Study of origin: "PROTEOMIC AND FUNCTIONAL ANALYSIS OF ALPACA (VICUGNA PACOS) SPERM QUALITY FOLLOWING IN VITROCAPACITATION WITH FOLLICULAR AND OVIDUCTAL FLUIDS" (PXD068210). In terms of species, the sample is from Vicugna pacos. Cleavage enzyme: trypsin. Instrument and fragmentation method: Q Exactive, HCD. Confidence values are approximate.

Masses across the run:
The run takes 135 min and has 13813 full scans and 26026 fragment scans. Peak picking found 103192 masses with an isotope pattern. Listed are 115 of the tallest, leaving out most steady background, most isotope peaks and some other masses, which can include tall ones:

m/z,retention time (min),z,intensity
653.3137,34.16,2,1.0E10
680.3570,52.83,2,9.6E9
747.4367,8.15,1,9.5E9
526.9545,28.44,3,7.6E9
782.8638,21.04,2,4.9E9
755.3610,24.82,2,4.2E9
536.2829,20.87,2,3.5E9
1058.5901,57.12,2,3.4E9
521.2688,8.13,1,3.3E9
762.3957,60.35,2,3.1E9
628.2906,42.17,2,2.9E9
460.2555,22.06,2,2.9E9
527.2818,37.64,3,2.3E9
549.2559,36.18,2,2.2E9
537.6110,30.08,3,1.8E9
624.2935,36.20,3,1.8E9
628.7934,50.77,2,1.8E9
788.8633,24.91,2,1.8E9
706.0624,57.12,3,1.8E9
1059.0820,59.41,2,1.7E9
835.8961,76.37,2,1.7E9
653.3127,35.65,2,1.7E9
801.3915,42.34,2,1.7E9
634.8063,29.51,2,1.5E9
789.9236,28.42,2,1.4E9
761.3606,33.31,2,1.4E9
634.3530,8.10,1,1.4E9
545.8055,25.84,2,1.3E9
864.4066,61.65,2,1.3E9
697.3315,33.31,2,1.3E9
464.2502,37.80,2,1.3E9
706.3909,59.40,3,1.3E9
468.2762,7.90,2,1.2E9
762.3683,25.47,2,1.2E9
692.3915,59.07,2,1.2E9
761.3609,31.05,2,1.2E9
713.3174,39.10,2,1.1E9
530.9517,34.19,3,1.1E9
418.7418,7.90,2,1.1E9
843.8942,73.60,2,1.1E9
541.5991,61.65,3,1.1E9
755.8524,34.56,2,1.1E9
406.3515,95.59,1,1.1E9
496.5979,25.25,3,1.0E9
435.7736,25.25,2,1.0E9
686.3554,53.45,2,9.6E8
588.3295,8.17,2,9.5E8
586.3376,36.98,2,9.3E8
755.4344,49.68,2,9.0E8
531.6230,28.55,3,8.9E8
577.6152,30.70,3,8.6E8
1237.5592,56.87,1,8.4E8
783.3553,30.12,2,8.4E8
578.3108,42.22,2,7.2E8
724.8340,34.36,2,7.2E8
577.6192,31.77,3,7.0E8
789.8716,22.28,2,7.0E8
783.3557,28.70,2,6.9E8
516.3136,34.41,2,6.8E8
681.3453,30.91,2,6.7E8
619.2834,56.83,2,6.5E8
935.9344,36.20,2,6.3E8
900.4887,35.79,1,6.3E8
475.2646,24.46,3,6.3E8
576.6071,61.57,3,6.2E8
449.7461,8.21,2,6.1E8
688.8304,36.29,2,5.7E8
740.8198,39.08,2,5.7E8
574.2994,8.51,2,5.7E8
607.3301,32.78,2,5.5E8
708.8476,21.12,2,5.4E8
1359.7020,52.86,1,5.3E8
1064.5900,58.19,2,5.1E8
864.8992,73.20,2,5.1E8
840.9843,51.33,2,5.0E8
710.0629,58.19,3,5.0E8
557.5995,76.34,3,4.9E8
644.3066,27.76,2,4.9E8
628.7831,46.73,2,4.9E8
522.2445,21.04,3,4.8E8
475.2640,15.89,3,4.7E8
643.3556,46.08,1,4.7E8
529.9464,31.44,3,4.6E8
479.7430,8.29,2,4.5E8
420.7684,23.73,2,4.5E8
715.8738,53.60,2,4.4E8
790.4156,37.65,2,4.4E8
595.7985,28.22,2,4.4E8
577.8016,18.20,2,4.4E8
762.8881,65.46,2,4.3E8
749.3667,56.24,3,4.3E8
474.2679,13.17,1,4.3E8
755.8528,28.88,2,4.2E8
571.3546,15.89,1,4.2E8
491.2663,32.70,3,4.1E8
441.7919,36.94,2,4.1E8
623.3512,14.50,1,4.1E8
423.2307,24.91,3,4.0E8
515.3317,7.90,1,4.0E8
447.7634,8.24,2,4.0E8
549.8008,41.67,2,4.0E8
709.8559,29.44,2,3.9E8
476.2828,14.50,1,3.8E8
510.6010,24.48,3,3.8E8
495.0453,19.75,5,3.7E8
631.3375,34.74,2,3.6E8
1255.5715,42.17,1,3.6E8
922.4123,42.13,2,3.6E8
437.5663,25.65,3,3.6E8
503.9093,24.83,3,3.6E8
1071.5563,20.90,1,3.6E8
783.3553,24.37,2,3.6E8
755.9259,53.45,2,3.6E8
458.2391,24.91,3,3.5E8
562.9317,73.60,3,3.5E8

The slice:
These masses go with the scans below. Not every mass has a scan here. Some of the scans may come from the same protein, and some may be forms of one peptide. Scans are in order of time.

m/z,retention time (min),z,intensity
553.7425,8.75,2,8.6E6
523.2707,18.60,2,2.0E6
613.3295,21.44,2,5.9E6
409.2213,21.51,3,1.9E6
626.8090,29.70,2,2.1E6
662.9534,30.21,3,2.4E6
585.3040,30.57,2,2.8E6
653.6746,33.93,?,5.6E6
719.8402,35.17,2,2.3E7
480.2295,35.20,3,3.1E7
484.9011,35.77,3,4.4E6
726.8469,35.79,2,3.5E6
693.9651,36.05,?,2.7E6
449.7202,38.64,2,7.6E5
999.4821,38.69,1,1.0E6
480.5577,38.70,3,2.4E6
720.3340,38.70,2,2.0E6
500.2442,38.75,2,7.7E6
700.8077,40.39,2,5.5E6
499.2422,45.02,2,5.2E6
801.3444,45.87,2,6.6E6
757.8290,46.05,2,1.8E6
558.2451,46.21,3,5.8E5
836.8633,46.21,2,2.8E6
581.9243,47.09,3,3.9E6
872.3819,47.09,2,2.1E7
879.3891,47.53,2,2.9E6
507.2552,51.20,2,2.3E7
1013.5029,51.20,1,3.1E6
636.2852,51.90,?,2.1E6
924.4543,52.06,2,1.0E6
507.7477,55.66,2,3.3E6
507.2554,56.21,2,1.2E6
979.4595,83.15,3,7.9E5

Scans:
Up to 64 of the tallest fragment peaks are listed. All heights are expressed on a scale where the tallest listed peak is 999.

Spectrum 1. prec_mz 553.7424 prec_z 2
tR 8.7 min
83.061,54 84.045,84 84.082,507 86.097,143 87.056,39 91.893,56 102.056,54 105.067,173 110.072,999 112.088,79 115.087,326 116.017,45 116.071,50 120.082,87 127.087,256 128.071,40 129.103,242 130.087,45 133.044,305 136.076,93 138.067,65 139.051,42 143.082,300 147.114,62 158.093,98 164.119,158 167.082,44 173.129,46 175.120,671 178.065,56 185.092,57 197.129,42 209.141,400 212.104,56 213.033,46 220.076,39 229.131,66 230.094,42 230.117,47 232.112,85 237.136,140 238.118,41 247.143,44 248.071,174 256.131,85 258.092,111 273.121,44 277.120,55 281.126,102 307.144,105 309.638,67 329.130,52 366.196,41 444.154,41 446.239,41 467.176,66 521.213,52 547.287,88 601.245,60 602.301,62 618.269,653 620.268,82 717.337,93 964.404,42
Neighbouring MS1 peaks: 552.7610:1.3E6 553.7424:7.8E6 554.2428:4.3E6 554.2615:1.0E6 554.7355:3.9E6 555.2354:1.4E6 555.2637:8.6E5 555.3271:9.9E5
Candidates, best first:
* AASC(cam)VPC(cam)ADR - 90%
Fragment annotation: {"175.120": "y1", "521.213": "y4", "618.269": "y5", "309.638": "y5 2+", "717.337": "y6", "964.404": "y8", "143.082": "b2", "230.117": "b3", "158.093": "y1-NH3", "273.121": "y2-NH3", "601.245": "y5-NH3", "212.104": "b3-H2O", "115.087": "a2", "329.130": "int(PC(cam)A)", "444.154": "int(PC(cam)AD)", "112.088": "imm R-NH3", "133.044": "imm C(cam)"}

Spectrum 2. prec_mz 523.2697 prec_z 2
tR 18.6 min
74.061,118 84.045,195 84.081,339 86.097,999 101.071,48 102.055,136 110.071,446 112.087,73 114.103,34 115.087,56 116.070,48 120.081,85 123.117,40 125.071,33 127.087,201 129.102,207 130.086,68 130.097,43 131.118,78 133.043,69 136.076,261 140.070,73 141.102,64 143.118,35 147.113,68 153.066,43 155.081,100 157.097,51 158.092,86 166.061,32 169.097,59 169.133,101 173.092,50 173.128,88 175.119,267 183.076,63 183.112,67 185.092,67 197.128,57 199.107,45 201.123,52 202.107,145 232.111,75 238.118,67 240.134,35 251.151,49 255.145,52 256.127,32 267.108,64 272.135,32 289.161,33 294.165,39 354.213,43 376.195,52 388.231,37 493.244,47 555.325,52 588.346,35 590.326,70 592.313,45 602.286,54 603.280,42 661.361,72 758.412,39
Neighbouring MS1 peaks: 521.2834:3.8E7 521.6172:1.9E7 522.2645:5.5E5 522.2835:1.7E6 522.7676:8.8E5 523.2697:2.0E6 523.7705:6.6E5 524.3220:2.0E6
Candidates, best first:
* EAGPVVSC(cam)VK - 75%
Fragment annotation: {"147.113": "y1", "493.244": "y4", "592.313": "y5", "129.102": "y1-H2O", "130.086": "y1-NH3", "183.076": "b2-H2O", "102.055": "a1", "173.092": "a2", "84.045": "imm E-H2O", "84.081": "imm K-NH3", "133.043": "imm C(cam)"}

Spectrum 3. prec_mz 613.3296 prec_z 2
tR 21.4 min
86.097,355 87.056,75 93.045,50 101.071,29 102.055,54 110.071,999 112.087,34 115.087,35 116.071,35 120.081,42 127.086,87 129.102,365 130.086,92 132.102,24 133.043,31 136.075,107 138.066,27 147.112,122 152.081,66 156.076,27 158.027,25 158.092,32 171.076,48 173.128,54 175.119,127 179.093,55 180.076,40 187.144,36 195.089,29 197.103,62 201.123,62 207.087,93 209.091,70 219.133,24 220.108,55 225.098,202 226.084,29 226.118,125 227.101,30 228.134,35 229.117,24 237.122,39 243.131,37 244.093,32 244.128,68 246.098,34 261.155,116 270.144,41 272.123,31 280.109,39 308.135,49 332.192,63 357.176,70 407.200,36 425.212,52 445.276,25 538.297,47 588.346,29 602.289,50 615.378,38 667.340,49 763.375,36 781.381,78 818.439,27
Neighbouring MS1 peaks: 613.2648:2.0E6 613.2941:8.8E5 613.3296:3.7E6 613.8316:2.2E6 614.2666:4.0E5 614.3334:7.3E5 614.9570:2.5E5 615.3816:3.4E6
Candidates, best first:
* HSTVLENLANK - 99%
Fragment annotation: {"147.112": "y1", "261.155": "y2", "332.192": "y3", "445.276": "y4", "225.098": "b2", "425.212": "b4", "538.297": "b5", "667.340": "b6", "781.381": "b7", "129.102": "y1-H2O", "130.086": "y1-NH3", "244.128": "y2-NH3", "207.087": "b2-H2O", "308.135": "b3-H2O", "407.200": "b4-H2O", "763.375": "b7-H2O", "197.103": "a2", "173.128": "int(TV-CO)", "201.123": "int(TV)", "226.084": "int(EN-H2O)", "228.134": "int(NL)", "243.131": "int(LE)", "244.093": "int(EN)", "357.176": "int(LEN)", "86.097": "imm L/I", "87.056": "imm N", "102.055": "imm E", "110.071": "imm H"}

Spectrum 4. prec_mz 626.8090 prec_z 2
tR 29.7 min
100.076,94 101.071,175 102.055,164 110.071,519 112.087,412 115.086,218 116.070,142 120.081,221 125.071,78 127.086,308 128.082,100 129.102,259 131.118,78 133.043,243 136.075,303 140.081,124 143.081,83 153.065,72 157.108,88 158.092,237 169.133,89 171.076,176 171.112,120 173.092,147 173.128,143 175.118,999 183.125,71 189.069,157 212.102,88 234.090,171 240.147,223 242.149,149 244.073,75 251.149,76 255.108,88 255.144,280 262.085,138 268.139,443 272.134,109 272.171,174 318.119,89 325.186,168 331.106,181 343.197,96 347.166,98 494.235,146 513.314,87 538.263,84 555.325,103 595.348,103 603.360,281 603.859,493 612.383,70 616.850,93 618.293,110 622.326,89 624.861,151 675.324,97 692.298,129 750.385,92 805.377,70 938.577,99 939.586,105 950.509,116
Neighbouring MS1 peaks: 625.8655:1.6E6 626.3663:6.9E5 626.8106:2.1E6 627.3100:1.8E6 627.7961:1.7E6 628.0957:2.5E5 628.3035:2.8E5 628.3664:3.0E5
Candidates, best first:
* RDQYELLC(cam)R - 98%
Fragment annotation: {"175.118": "y1", "272.134": "b2", "692.298": "b5", "805.377": "b6", "157.108": "y1-H2O", "158.092": "y1-NH3", "318.119": "y2-NH3", "255.108": "b2-NH3", "618.293": "precursor-NH3 2+", "101.071": "imm Q", "102.055": "imm E", "112.087": "imm R-NH3", "133.043": "imm C(cam)", "136.075": "imm Y"}

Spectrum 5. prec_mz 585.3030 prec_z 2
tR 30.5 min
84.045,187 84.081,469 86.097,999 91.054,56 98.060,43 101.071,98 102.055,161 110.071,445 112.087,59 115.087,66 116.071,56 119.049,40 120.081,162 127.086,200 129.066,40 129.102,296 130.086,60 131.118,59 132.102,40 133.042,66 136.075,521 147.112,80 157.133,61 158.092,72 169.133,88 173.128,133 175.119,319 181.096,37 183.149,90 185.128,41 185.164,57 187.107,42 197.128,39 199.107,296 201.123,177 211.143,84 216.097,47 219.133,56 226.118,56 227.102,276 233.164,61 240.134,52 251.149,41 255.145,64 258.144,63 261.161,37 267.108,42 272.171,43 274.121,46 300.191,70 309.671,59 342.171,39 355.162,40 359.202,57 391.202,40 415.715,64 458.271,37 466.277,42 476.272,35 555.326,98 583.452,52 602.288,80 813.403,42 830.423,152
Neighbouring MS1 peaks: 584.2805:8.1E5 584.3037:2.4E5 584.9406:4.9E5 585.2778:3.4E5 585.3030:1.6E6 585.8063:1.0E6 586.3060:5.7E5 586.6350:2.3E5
Candidates, best first:
* LPEPQESLQ(deam)K - 35%
Fragment annotation: {"147.112": "y1", "476.272": "y4", "830.423": "y7", "415.715": "y7 2+", "211.143": "b2", "129.102": "y1-H2O", "130.086": "y1-NH3", "258.144": "y2-H2O", "813.403": "y7-NH3", "183.149": "a2", "355.162": "int(EPQ)", "84.045": "imm E-H2O", "84.081": "imm K-NH3", "86.097": "imm L/I", "101.071": "imm Q", "102.055": "imm E"}

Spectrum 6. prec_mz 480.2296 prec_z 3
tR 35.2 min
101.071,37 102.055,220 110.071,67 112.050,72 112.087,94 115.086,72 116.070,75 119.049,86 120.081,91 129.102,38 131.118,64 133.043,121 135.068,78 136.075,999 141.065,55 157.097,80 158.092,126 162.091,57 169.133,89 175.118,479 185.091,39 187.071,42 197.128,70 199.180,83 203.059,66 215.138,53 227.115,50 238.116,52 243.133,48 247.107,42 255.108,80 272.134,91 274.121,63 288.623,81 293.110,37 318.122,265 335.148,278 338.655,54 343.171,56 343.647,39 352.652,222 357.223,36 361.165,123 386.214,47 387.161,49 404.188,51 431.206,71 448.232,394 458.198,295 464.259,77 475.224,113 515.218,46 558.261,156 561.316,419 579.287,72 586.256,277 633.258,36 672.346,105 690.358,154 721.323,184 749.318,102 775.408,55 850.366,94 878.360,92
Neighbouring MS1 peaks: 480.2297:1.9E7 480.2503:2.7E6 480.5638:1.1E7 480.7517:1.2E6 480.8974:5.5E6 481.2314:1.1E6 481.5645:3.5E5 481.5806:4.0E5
Compared with scan 4, the neutral mass is about 186.06 Da heavier. Recurring here: that scan's y1. Shifted by that mass: scan 4's b2 to 458.198 (b4 here), b5 to 878.360 (b7 here).
Candidates, best first:
* ADRDQYELLC(cam)R - 99%
Fragment annotation: {"175.118": "y1", "335.148": "y2", "448.232": "y3", "561.316": "y4", "690.358": "y5", "187.071": "b2", "343.171": "b3", "458.198": "b4", "586.256": "b5", "749.318": "b6", "878.360": "b7", "158.092": "y1-NH3", "318.122": "y2-NH3", "431.206": "y3-NH3", "672.346": "y5-H2O", "558.261": "a5", "721.323": "a6", "850.366": "a7", "215.138": "int(EL-CO)", "243.133": "int(EL)", "272.134": "int(DR)", "274.121": "int(LC(cam))", "293.110": "int(YE)", "387.161": "int(DRD)", "515.218": "int(DRDQ)", "101.071": "imm Q", "102.055": "imm E", "112.087": "imm R-NH3", "133.043": "imm C(cam)", "136.075": "imm Y"}

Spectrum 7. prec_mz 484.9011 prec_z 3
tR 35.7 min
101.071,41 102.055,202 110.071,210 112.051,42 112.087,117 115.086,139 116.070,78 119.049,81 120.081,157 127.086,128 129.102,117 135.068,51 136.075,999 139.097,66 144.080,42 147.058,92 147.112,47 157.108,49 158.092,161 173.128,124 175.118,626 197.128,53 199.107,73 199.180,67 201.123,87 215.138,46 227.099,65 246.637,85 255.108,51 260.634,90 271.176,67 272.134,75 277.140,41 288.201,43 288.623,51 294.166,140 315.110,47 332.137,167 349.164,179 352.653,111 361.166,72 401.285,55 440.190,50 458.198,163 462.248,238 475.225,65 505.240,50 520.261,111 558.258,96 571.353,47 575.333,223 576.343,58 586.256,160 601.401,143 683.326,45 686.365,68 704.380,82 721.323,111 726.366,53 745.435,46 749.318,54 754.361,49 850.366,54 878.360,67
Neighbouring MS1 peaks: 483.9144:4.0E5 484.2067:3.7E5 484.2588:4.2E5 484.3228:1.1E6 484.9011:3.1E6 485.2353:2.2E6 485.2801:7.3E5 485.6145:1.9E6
Against scan 6, this peptide measures about 14.01 Da heavier. Shared peaks include that scan's b4, b5, b6, b7 and y1. Moved by the same mass: that scan's y2 to 349.164, y3 to 462.248, y4 to 575.333, y5 to 704.380.
Candidates, best first:
* ADRDQYELLC(pam)R - 90%
Fragment annotation: {"175.118": "y1", "349.164": "y2", "462.248": "y3", "575.333": "y4", "704.380": "y5", "458.198": "b4", "586.256": "b5", "749.318": "b6", "878.360": "b7", "157.108": "y1-H2O", "158.092": "y1-NH3", "332.137": "y2-NH3", "686.365": "y5-H2O", "440.190": "b4-H2O", "558.258": "a5", "721.323": "a6", "850.366": "a7", "272.134": "int(DR)", "101.071": "imm Q", "102.055": "imm E", "112.087": "imm R-NH3", "136.075": "imm Y"}

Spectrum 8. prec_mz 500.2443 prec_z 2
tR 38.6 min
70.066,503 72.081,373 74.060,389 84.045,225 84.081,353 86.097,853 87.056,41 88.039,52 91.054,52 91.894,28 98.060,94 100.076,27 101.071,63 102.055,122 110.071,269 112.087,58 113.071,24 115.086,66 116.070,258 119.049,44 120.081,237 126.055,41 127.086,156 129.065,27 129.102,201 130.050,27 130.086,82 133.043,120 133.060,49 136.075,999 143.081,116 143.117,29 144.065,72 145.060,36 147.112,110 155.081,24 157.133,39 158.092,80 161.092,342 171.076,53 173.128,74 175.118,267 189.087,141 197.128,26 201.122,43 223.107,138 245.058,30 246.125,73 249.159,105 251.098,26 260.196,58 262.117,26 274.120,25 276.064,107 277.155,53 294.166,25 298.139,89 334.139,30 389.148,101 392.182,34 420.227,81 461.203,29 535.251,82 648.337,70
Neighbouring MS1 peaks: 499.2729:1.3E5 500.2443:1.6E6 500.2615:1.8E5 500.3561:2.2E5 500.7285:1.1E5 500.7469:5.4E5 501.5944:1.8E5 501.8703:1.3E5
Candidates, best first:
* TSYLDC(cam)IK - 99%
Fragment annotation: {"147.112": "y1", "260.196": "y2", "420.227": "y3", "535.251": "y4", "648.337": "y5", "189.087": "b2", "129.102": "y1-H2O", "130.086": "y1-NH3", "171.076": "b2-H2O", "334.139": "b3-H2O", "74.060": "a1", "161.092": "a2", "389.148": "int(LDC(cam))", "392.182": "int(YLD)", "84.081": "imm K-NH3", "86.097": "imm L/I", "88.039": "imm D", "133.043": "imm C(cam)", "136.075": "imm Y"}

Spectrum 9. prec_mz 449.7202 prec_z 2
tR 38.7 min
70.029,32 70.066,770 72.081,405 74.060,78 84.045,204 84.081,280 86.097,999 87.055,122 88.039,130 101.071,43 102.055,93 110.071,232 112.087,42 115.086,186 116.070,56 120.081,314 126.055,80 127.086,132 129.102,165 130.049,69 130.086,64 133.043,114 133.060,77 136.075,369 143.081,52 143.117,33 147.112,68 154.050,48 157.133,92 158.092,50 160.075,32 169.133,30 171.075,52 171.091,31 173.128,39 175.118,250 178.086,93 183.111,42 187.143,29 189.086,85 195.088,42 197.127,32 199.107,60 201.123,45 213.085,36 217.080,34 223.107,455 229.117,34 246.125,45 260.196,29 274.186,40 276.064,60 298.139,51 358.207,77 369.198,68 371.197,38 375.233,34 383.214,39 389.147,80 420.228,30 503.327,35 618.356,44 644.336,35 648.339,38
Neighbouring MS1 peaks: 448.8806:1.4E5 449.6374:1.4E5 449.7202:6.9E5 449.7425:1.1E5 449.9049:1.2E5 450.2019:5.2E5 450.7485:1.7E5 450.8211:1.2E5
Candidates, best first:
* SYLDC(cam)IK - 40%
Fragment annotation: {"147.112": "y1", "260.196": "y2", "420.228": "y3", "648.339": "y5", "129.102": "y1-H2O", "130.086": "y1-NH3", "223.107": "a2", "389.147": "int(LDC(cam))", "84.081": "imm K-NH3", "86.097": "imm L/I", "88.039": "imm D", "133.043": "imm C(cam)", "136.075": "imm Y"}

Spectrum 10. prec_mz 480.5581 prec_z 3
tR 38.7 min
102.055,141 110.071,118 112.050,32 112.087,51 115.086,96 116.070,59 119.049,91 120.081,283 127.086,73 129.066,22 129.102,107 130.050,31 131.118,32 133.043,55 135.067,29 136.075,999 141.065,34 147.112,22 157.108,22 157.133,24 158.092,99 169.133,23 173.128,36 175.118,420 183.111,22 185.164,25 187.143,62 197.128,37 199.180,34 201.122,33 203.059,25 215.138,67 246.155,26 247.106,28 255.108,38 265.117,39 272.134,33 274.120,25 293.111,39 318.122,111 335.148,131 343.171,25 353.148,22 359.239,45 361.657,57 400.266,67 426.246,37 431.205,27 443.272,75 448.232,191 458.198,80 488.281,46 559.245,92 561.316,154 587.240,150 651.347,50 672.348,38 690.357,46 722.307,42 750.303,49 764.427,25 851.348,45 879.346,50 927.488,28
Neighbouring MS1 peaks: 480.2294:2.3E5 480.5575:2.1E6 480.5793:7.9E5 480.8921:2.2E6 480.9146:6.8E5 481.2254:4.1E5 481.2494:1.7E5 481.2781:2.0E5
Relative to scan 6, the neutral mass is about 0.99 Da heavier. Recurring here: scan 6's b3, b4, y1, y2, y3, y4 and y5. Moved by the same mass: that scan's b5 to 587.240, b6 to 750.303, b7 to 879.346.
Candidates, best first:
* ADRDQ(deam)YELLC(cam)R - 99%
Fragment annotation: {"175.118": "y1", "335.148": "y2", "448.232": "y3", "561.316": "y4", "690.357": "y5", "343.171": "b3", "458.198": "b4", "587.240": "b5", "750.303": "b6", "879.346": "b7", "157.108": "y1-H2O", "158.092": "y1-NH3", "318.122": "y2-NH3", "431.205": "y3-NH3", "672.348": "y5-H2O", "559.245": "a5", "722.307": "a6", "851.348": "a7", "265.117": "int(Q(deam)Y-CO)", "272.134": "int(DR)", "274.120": "int(LC(cam))", "293.111": "int(Q(deam)Y)", "102.055": "imm E", "112.087": "imm R-NH3", "133.043": "imm C(cam)", "136.075": "imm Y"}

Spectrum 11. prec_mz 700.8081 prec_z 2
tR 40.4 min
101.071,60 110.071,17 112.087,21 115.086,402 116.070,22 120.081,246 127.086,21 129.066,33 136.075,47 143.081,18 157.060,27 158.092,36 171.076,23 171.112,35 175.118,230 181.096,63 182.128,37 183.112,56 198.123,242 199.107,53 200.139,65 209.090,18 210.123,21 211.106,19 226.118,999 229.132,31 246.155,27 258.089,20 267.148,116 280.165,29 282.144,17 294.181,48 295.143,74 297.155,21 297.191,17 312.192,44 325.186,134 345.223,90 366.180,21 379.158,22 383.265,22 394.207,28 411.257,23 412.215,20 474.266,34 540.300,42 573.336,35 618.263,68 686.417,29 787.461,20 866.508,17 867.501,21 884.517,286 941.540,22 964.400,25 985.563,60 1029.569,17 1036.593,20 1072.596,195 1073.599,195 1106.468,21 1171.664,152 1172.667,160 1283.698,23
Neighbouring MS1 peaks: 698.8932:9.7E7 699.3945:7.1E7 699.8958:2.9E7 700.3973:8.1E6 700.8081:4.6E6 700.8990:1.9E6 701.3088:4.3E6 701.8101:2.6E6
Against scan 1, the neutral mass is about 294.13 Da heavier. Shared peaks include scan 1's y1, y5 and y8.
Candidates, best first:
* FFAASC(cam)VPC(cam)ADR - 50%
Fragment annotation: {"175.118": "y1", "618.263": "y5", "964.400": "y8", "1106.468": "y10", "295.143": "b2", "366.180": "b3", "158.092": "y1-NH3", "267.148": "a2", "112.087": "imm R-NH3", "120.081": "imm F"}

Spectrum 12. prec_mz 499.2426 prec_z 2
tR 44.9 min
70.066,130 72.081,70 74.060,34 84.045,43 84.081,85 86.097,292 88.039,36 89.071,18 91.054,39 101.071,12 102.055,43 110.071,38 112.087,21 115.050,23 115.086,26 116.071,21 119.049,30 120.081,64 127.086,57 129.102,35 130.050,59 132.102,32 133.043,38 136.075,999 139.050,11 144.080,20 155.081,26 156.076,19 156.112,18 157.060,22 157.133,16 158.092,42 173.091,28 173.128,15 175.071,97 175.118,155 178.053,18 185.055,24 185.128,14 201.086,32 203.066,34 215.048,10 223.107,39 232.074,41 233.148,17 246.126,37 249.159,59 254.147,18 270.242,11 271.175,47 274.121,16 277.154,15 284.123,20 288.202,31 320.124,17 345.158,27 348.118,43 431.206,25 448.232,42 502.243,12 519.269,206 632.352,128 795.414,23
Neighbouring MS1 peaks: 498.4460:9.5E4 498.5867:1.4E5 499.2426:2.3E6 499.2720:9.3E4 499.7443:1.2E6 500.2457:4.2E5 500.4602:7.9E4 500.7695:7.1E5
Candidates, best first:
* DSYLAC(cam)LR - 99%
Fragment annotation: {"175.118": "y1", "288.202": "y2", "448.232": "y3", "519.269": "y4", "632.352": "y5", "795.414": "y6", "203.066": "b2", "158.092": "y1-NH3", "271.175": "y2-NH3", "431.206": "y3-NH3", "502.243": "y4-NH3", "185.055": "b2-H2O", "348.118": "b3-H2O", "88.039": "a1", "175.071": "a2", "157.133": "int(LA-CO)", "185.128": "int(LA)", "232.074": "int(AC(cam))", "246.126": "int(C(cam)L-CO)", "249.159": "int(YL-CO)", "274.121": "int(C(cam)L)", "277.154": "int(YL)", "345.158": "int(LAC(cam))", "86.097": "imm L/I", "112.087": "imm R-NH3", "133.043": "imm C(cam)", "136.075": "imm Y"}

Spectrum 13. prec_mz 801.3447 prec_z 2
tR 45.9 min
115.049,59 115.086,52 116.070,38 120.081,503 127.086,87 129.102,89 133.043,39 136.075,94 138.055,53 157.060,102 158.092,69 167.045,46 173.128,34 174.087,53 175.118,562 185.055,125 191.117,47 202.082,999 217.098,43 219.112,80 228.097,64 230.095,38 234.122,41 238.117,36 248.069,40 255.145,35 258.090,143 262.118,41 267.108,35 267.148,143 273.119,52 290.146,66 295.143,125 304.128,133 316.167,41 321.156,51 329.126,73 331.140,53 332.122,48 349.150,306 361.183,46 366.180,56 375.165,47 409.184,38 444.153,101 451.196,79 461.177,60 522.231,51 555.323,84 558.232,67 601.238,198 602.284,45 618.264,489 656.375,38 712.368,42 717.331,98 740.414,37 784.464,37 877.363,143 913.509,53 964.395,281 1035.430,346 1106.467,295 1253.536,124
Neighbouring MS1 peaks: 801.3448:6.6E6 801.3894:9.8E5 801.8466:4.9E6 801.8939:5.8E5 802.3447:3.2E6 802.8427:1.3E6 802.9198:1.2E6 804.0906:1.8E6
Against scan 1, this peptide measures about 495.20 Da heavier. The peaks in common include scan 1's y1, y5, y6 and y8.
Candidates, best first:
* SNFFAASC(cam)VPC(cam)ADR - 99%
Fragment annotation: {"175.118": "y1", "290.146": "y2", "361.183": "y3", "618.264": "y5", "717.331": "y6", "877.363": "y7", "964.395": "y8", "1035.430": "y9", "1106.467": "y10", "1253.536": "y11", "202.082": "b2", "349.150": "b3", "158.092": "y1-NH3", "273.119": "y2-NH3", "601.238": "y5-NH3", "185.055": "b2-NH3", "331.140": "b3-H2O", "332.122": "b3-NH3", "174.087": "a2", "321.156": "a3", "191.117": "int(FA-CO)", "219.112": "int(FA)", "230.095": "int(PC(cam)-CO)", "234.122": "int(NF-CO)", "248.069": "int(SC(cam))", "258.090": "int(PC(cam))", "262.118": "int(NF)", "267.148": "int(FF-CO)", "295.143": "int(FF)", "329.126": "int(PC(cam)A)", "366.180": "int(FFA)", "409.184": "int(NFF)", "444.153": "int(PC(cam)AD)", "120.081": "imm F", "133.043": "imm C(cam)"}

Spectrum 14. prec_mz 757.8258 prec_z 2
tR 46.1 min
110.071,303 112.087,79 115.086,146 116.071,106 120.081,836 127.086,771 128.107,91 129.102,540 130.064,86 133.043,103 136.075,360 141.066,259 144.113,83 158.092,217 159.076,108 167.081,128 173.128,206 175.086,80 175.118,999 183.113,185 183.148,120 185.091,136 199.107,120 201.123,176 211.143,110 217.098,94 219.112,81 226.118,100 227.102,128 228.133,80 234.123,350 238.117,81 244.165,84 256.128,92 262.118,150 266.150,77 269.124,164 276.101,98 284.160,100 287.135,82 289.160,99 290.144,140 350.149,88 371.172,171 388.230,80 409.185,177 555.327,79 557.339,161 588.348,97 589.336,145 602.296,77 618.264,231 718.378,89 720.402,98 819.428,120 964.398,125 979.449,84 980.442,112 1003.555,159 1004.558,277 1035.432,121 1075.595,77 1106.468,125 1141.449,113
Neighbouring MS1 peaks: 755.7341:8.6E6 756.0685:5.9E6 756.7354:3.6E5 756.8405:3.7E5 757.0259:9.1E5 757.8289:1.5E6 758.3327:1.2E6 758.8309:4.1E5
Compared with scan 13, this peptide measures about 87.04 Da lighter. Recurring here: scan 13's y1, y2, y5, y8, y9 and y10. Moved by the same mass: scan 13's b3 to 262.118 (b2 here).
Candidates, best first:
* NFFAASC(cam)VPC(cam)ADR - 99%
Fragment annotation: {"175.118": "y1", "290.144": "y2", "618.264": "y5", "964.398": "y8", "1035.432": "y9", "1106.468": "y10", "262.118": "b2", "409.185": "b3", "158.092": "y1-NH3", "234.123": "a2", "112.087": "imm R-NH3", "120.081": "imm F", "133.043": "imm C(cam)"}

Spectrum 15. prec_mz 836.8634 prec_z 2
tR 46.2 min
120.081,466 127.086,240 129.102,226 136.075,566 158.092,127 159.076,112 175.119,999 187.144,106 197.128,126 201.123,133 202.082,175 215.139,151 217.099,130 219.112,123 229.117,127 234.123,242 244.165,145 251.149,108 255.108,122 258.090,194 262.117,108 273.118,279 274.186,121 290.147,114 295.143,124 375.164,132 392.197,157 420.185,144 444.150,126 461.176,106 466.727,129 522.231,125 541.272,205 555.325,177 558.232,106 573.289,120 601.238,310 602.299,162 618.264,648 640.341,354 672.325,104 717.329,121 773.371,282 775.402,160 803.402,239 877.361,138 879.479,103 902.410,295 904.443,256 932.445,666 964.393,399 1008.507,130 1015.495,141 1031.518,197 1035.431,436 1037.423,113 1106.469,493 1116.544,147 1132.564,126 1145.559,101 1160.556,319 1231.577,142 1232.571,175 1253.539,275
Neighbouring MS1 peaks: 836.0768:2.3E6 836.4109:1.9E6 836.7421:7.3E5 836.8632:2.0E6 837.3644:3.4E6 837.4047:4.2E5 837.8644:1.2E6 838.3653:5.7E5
Relative to scan 13, this peptide measures about 71.04 Da heavier. Recurring here: that scan's y2, y5, y6, y7, y8, y9, y10 and y11. Shifted by that mass: scan 13's b2 to 273.118 (b3 here), b3 to 420.185 (b4 here).
Candidates, best first:
* ASNFFAASC(cam)VPC(cam)ADR - 99%
Fragment annotation: {"175.119": "y1", "290.147": "y2", "618.264": "y5", "717.329": "y6", "877.361": "y7", "964.393": "y8", "1035.431": "y9", "1106.469": "y10", "1253.539": "y11", "159.076": "b2", "273.118": "b3", "420.185": "b4", "158.092": "y1-NH3", "601.238": "y5-NH3", "255.108": "b3-H2O", "444.150": "int(PC(cam)AD)", "120.081": "imm F"}

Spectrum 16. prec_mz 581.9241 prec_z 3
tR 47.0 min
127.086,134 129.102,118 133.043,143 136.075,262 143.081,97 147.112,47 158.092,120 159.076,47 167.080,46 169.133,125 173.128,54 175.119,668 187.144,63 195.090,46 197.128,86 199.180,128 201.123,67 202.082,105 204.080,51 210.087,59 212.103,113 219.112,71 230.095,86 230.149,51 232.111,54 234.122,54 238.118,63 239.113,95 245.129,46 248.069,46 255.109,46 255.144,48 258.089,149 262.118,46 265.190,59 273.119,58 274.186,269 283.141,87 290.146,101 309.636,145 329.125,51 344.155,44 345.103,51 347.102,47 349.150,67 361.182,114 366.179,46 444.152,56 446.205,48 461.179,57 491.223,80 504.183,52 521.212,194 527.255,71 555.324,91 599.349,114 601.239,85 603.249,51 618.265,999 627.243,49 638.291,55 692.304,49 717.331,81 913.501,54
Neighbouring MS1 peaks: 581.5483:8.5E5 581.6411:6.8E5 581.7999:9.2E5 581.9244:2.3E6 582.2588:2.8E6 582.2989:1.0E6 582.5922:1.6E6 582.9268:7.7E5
Compared with scan 15, this peptide measures about 71.04 Da heavier. Shared peaks include that scan's y1, y2, y5 and y6. Moved by the same mass: scan 15's b3 to 344.155 (b4 here), b4 to 491.223 (b5 here).
Candidates, best first:
* AASNFFAASC(cam)VPC(cam)ADR - 99%
Fragment annotation: {"175.119": "y1", "290.146": "y2", "361.182": "y3", "521.212": "y4", "618.265": "y5", "309.636": "y5 2+", "717.331": "y6", "143.081": "b2", "344.155": "b4", "491.223": "b5", "638.291": "b6", "158.092": "y1-NH3", "273.119": "y2-NH3", "504.183": "y4-NH3", "601.239": "y5-NH3", "212.103": "b3-H2O", "692.304": "b7-NH3", "159.076": "int(AS)", "169.133": "int(VP-CO)", "197.128": "int(VP)", "202.082": "int(SN)", "219.112": "int(FA)", "230.095": "int(PC(cam)-CO)", "234.122": "int(NF-CO)", "248.069": "int(SC(cam))", "258.089": "int(PC(cam))", "262.118": "int(NF)", "329.125": "int(PC(cam)A)", "347.102": "int(C(cam)AD)", "349.150": "int(SNF)", "366.179": "int(FFA)", "444.152": "int(PC(cam)AD)", "133.043": "imm C(cam)"}

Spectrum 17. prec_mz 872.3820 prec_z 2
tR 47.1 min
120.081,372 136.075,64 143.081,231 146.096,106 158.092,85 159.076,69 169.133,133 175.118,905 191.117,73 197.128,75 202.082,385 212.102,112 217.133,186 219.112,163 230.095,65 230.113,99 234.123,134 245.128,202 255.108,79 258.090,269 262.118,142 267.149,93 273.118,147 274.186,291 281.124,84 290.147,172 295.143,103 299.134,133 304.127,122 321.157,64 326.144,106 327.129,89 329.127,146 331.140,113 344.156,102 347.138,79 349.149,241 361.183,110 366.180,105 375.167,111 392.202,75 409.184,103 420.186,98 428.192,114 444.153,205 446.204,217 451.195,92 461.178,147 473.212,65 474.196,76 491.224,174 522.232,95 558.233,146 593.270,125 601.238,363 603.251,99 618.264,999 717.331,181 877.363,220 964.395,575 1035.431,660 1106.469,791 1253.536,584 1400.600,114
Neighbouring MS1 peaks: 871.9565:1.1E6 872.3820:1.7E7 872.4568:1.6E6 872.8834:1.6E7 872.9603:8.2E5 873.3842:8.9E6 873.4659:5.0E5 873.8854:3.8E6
The same neutral mass as scan 16, in a different charge state and at about the same time. Shared peaks include scan 16's b2, b4, b5, y1, y2, y3, y5 and y6.
Candidates, best first:
* AASNFFAASC(cam)VPC(cam)ADR - 99%
Fragment annotation: {"175.118": "y1", "290.147": "y2", "361.183": "y3", "618.264": "y5", "717.331": "y6", "877.363": "y7", "964.395": "y8", "1035.431": "y9", "1106.469": "y10", "1253.536": "y11", "1400.600": "y12", "143.081": "b2", "230.113": "b3", "344.156": "b4", "491.224": "b5", "158.092": "y1-NH3", "273.118": "y2-NH3", "601.238": "y5-NH3", "212.102": "b3-H2O", "326.144": "b4-H2O", "327.129": "b4-NH3", "473.212": "b5-H2O", "474.196": "b5-NH3", "159.076": "int(AS)", "169.133": "int(VP-CO)", "191.117": "int(FA-CO)", "197.128": "int(VP)", "202.082": "int(SN)", "219.112": "int(FA)", "230.095": "int(PC(cam)-CO)", "234.123": "int(NF-CO)", "258.090": "int(PC(cam))", "262.118": "int(NF)", "267.149": "int(FF-CO)", "295.143": "int(FF)", "329.127": "int(PC(cam)A)", "331.140": "int(SNF-H2O)", "347.138": "int(SC(cam)V)", "349.149": "int(SNF)", "366.180": "int(FFA)", "409.184": "int(NFF)", "420.186": "int(ASNF)", "428.192": "int(VPC(cam)A)", "444.153": "int(PC(cam)AD)", "120.081": "imm F"}

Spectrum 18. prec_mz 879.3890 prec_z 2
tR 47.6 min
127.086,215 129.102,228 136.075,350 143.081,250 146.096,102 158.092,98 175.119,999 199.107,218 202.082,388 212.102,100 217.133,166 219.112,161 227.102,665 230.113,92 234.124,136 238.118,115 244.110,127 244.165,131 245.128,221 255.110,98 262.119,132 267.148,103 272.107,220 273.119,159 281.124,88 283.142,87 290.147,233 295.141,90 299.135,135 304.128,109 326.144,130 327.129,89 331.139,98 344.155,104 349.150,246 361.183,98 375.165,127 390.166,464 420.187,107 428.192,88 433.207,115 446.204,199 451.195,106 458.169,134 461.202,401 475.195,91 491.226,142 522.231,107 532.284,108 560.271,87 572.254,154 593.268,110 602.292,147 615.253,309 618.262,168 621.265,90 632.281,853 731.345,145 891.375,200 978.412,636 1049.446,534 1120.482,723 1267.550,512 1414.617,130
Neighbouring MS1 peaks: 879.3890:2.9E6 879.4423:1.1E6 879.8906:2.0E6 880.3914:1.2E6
Against scan 16, this peptide measures about 14.01 Da heavier. The peaks in common include that scan's b2, b4, b5, y1, y2 and y3. Moved by the same mass: scan 16's y5 to 632.281, y6 to 731.345.
Candidates, best first:
* AASNFFAASC(cam)VPC(pam)ADR - 75%
Fragment annotation: {"175.119": "y1", "290.147": "y2", "361.183": "y3", "632.281": "y5", "731.345": "y6", "891.375": "y7", "978.412": "y8", "1049.446": "y9", "1120.482": "y10", "1267.550": "y11", "1414.617": "y12", "143.081": "b2", "230.113": "b3", "344.155": "b4", "491.226": "b5", "158.092": "y1-NH3", "273.119": "y2-NH3", "615.253": "y5-NH3", "212.102": "b3-H2O", "326.144": "b4-H2O", "327.129": "b4-NH3", "621.265": "b6-NH3", "202.082": "int(SN)", "219.112": "int(FA)", "234.124": "int(NF-CO)", "244.110": "int(PC(pam)-CO)", "262.119": "int(NF)", "267.148": "int(FF-CO)", "272.107": "int(PC(pam))", "295.141": "int(FF)", "331.139": "int(SNF-H2O)", "349.150": "int(SNF)", "420.187": "int(ASNF)", "458.169": "int(PC(pam)AD)"}

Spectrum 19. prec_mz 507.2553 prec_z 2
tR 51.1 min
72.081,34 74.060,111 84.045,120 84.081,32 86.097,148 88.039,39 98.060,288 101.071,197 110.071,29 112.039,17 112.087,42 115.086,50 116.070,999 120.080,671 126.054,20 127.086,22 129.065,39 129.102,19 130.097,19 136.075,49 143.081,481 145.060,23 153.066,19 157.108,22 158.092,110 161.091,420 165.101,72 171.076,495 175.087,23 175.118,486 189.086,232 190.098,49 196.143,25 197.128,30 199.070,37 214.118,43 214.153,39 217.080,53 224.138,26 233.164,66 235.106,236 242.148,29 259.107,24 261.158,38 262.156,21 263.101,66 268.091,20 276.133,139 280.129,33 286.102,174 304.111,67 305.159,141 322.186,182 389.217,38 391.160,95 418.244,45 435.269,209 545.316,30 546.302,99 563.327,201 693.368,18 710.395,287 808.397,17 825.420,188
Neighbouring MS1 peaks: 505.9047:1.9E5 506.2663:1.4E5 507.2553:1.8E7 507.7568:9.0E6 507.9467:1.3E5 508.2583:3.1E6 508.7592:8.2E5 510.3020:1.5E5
Candidates, best first:
* STDFQLFR - 99%
Fragment annotation: {"175.118": "y1", "322.186": "y2", "435.269": "y3", "563.327": "y4", "710.395": "y5", "825.420": "y6", "189.086": "b2", "304.111": "b3", "157.108": "y1-H2O", "158.092": "y1-NH3", "305.159": "y2-NH3", "418.244": "y3-NH3", "545.316": "y4-H2O", "546.302": "y4-NH3", "693.368": "y5-NH3", "808.397": "y6-NH3", "171.076": "b2-H2O", "286.102": "b3-H2O", "161.091": "a2", "199.070": "int(TD-H2O)", "214.153": "int(QL-CO)", "217.080": "int(TD)", "233.164": "int(LF-CO)", "235.106": "int(DF-CO)", "242.148": "int(QL)", "261.158": "int(LF)", "263.101": "int(DF)", "276.133": "int(FQ)", "389.217": "int(FQL)", "391.160": "int(DFQ)", "74.060": "imm T", "84.045": "imm Q-NH3", "86.097": "imm L/I", "88.039": "imm D", "101.071": "imm Q", "112.087": "imm R-NH3", "120.080": "imm F"}

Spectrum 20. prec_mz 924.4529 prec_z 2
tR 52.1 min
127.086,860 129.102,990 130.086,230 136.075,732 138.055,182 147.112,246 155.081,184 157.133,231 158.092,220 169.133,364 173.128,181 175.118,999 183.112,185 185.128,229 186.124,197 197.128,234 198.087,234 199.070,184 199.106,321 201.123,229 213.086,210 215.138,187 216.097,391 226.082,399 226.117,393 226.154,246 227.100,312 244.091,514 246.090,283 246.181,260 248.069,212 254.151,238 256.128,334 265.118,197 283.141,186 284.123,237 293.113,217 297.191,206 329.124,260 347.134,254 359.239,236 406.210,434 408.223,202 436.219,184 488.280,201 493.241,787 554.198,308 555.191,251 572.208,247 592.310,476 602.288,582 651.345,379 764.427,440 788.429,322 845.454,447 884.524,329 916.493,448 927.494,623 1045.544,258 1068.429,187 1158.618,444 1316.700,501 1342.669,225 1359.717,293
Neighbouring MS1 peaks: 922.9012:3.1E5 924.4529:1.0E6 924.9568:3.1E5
Candidates, best first:
* ENMNTVLEAGPVVSC(cam)VK as its M+1 isotope - 98%
Fragment annotation: {"147.112": "y1", "246.181": "y2", "406.210": "y3", "493.241": "y4", "592.310": "y5", "788.429": "y7", "845.454": "y8", "916.493": "y9", "1045.544": "y10", "1158.618": "y11", "244.091": "b2", "129.102": "y1-H2O", "130.086": "y1-NH3", "226.082": "b2-H2O", "572.208": "b5-H2O", "216.097": "a2", "347.134": "a3", "226.117": "int(AGP)", "254.151": "int(GPV)"}

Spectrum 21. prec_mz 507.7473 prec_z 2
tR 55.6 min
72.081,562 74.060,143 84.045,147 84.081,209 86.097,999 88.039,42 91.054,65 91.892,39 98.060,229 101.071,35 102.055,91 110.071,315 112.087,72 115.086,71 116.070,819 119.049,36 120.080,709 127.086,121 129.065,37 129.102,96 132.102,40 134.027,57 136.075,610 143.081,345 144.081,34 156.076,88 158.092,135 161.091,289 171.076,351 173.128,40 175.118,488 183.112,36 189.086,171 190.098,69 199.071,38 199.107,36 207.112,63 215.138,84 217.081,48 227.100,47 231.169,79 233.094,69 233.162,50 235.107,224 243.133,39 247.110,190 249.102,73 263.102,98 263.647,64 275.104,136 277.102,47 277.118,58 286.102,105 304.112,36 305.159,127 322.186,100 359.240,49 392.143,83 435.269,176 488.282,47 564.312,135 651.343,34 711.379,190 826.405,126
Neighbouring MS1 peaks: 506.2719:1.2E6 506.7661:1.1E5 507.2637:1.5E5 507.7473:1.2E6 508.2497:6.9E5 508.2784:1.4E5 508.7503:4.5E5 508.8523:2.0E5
Compared with scan 19, the neutral mass is about 0.98 Da heavier. The peaks in common include that scan's b2, b3, y1, y2 and y3. Shifted by that mass: that scan's y4 to 564.312, y5 to 711.379, y6 to 826.405.
Candidates, best first:
* STDFQ(deam)LFR - 99%
Fragment annotation: {"175.118": "y1", "322.186": "y2", "435.269": "y3", "564.312": "y4", "711.379": "y5", "826.405": "y6", "189.086": "b2", "304.112": "b3", "158.092": "y1-NH3", "305.159": "y2-NH3", "171.076": "b2-H2O", "286.102": "b3-H2O", "161.091": "a2", "199.071": "int(TD-H2O)", "215.138": "int(Q(deam)L-CO)", "217.081": "int(TD)", "235.107": "int(DF-CO)", "243.133": "int(Q(deam)L)", "263.102": "int(DF)", "277.118": "int(FQ(deam))", "392.143": "int(DFQ(deam))", "74.060": "imm T", "86.097": "imm L/I", "88.039": "imm D", "112.087": "imm R-NH3", "120.080": "imm F"}

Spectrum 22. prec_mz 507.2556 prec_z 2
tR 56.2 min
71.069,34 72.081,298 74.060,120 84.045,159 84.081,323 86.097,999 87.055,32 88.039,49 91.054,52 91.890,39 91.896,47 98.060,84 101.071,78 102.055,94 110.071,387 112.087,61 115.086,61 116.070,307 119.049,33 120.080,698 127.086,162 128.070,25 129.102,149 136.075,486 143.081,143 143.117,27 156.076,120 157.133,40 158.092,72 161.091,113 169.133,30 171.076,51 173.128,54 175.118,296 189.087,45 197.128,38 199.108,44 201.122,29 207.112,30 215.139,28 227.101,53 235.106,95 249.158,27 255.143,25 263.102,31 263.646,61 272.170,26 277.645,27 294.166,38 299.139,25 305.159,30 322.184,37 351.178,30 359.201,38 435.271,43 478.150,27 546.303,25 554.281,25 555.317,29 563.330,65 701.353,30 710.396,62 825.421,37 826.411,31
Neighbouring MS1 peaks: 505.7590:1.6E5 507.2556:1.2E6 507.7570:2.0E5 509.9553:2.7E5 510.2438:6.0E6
The same precursor as scan 19, but 5 min later. Recurring here: that scan's b2, y1, y2, y3, y4, y5 and y6.
Candidates, best first:
* STDFQLFR - 99%
Fragment annotation: {"175.118": "y1", "322.184": "y2", "435.271": "y3", "563.330": "y4", "710.396": "y5", "825.421": "y6", "189.087": "b2", "158.092": "y1-NH3", "305.159": "y2-NH3", "546.303": "y4-NH3", "171.076": "b2-H2O", "161.091": "a2", "74.060": "imm T", "84.045": "imm Q-NH3", "86.097": "imm L/I", "88.039": "imm D", "101.071": "imm Q", "112.087": "imm R-NH3", "120.080": "imm F"}

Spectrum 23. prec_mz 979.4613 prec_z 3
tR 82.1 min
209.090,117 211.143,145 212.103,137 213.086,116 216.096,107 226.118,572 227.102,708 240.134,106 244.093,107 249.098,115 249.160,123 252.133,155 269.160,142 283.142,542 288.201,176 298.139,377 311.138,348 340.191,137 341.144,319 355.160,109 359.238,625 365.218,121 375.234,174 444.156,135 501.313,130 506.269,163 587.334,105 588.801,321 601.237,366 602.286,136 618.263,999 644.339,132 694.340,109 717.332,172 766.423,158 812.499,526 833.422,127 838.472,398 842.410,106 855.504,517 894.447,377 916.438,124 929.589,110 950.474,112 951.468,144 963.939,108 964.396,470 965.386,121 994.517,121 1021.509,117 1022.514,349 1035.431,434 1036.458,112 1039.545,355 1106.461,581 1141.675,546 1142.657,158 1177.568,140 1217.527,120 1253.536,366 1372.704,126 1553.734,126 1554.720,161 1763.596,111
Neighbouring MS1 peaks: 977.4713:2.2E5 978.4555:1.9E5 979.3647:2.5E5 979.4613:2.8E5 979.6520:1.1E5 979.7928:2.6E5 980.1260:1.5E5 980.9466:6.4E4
Candidates, best first: no peptide assigned

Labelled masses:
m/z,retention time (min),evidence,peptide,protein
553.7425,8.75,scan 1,AASC(cam)VPC(cam)ADR,Serotransferrin (A0ABM5CQ71)
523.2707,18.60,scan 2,EAGPVVSC(cam)VK (uncertain),"Serotransferrin (A0ABM5CQ71), if the peptide is right"
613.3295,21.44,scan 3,HSTVLENLANK,Serotransferrin (A0ABM5CQ71)
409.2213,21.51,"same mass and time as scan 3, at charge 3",HSTVLENLANK,Serotransferrin (A0ABM5CQ71)
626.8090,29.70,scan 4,RDQYELLC(cam)R,Serotransferrin (A0ABM5CQ71)
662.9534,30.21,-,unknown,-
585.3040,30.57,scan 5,LPEPQESLQ(deam)K (only a guess),"Serotransferrin (A0ABM5CQ71), if the peptide is right"
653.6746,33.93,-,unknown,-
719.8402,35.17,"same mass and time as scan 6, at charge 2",ADRDQYELLC(cam)R,Serotransferrin (A0ABM5CQ71)
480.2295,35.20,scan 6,ADRDQYELLC(cam)R,Serotransferrin (A0ABM5CQ71)
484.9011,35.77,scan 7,ADRDQYELLC(pam)R,Serotransferrin (A0ABM5CQ71)
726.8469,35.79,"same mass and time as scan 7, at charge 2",ADRDQYELLC(pam)R,Serotransferrin (A0ABM5CQ71)
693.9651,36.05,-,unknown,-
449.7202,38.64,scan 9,SYLDC(cam)IK (only a guess),"Serotransferrin (A0ABM5CQ71), if the peptide is right"
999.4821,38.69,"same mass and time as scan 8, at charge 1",TSYLDC(cam)IK,Serotransferrin (A0ABM5CQ71)
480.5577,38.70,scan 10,ADRDQ(deam)YELLC(cam)R,Serotransferrin (A0ABM5CQ71)
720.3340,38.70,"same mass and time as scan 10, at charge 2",ADRDQ(deam)YELLC(cam)R,Serotransferrin (A0ABM5CQ71)
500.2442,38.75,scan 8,TSYLDC(cam)IK,Serotransferrin (A0ABM5CQ71)
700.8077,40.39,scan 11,FFAASC(cam)VPC(cam)ADR (uncertain),"Serotransferrin (A0ABM5CQ71), if the peptide is right"
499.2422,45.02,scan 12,DSYLAC(cam)LR,a variant or close relative of Serotransferrin (A0ABM5CQ71)
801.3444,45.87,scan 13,SNFFAASC(cam)VPC(cam)ADR,Serotransferrin (A0ABM5CQ71)
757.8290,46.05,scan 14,NFFAASC(cam)VPC(cam)ADR,Serotransferrin (A0ABM5CQ71)
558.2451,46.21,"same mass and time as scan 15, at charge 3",ASNFFAASC(cam)VPC(cam)ADR,Serotransferrin (A0ABM5CQ71)
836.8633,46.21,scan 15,ASNFFAASC(cam)VPC(cam)ADR,Serotransferrin (A0ABM5CQ71)
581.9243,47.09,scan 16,AASNFFAASC(cam)VPC(cam)ADR,Serotransferrin (A0ABM5CQ71)
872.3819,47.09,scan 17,AASNFFAASC(cam)VPC(cam)ADR,Serotransferrin (A0ABM5CQ71)
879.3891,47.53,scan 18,AASNFFAASC(cam)VPC(pam)ADR (uncertain),"Serotransferrin (A0ABM5CQ71), if the peptide is right"
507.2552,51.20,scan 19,STDFQLFR,Serotransferrin (A0ABM5CQ71)
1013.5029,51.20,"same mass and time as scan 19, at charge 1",STDFQLFR,Serotransferrin (A0ABM5CQ71)
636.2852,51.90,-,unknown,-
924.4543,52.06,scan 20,ENMNTVLEAGPVVSC(cam)VK as its M+1 isotope,Serotransferrin (A0ABM5CQ71)
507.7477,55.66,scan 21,STDFQ(deam)LFR,Serotransferrin (A0ABM5CQ71)
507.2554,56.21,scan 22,STDFQLFR,Serotransferrin (A0ABM5CQ71)
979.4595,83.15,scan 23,unknown,-

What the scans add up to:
- Scans 1, 3, 4, 6, 7, 8, 10, 12, 13, 14, 15, 16, 17, 19, 20, 21 and 22: 12 peptides of Serotransferrin (LOC102544452, A0ABM5CQ71) or of its close relatives. Scans 2, 5, 9, 11 and 18 may belong here too.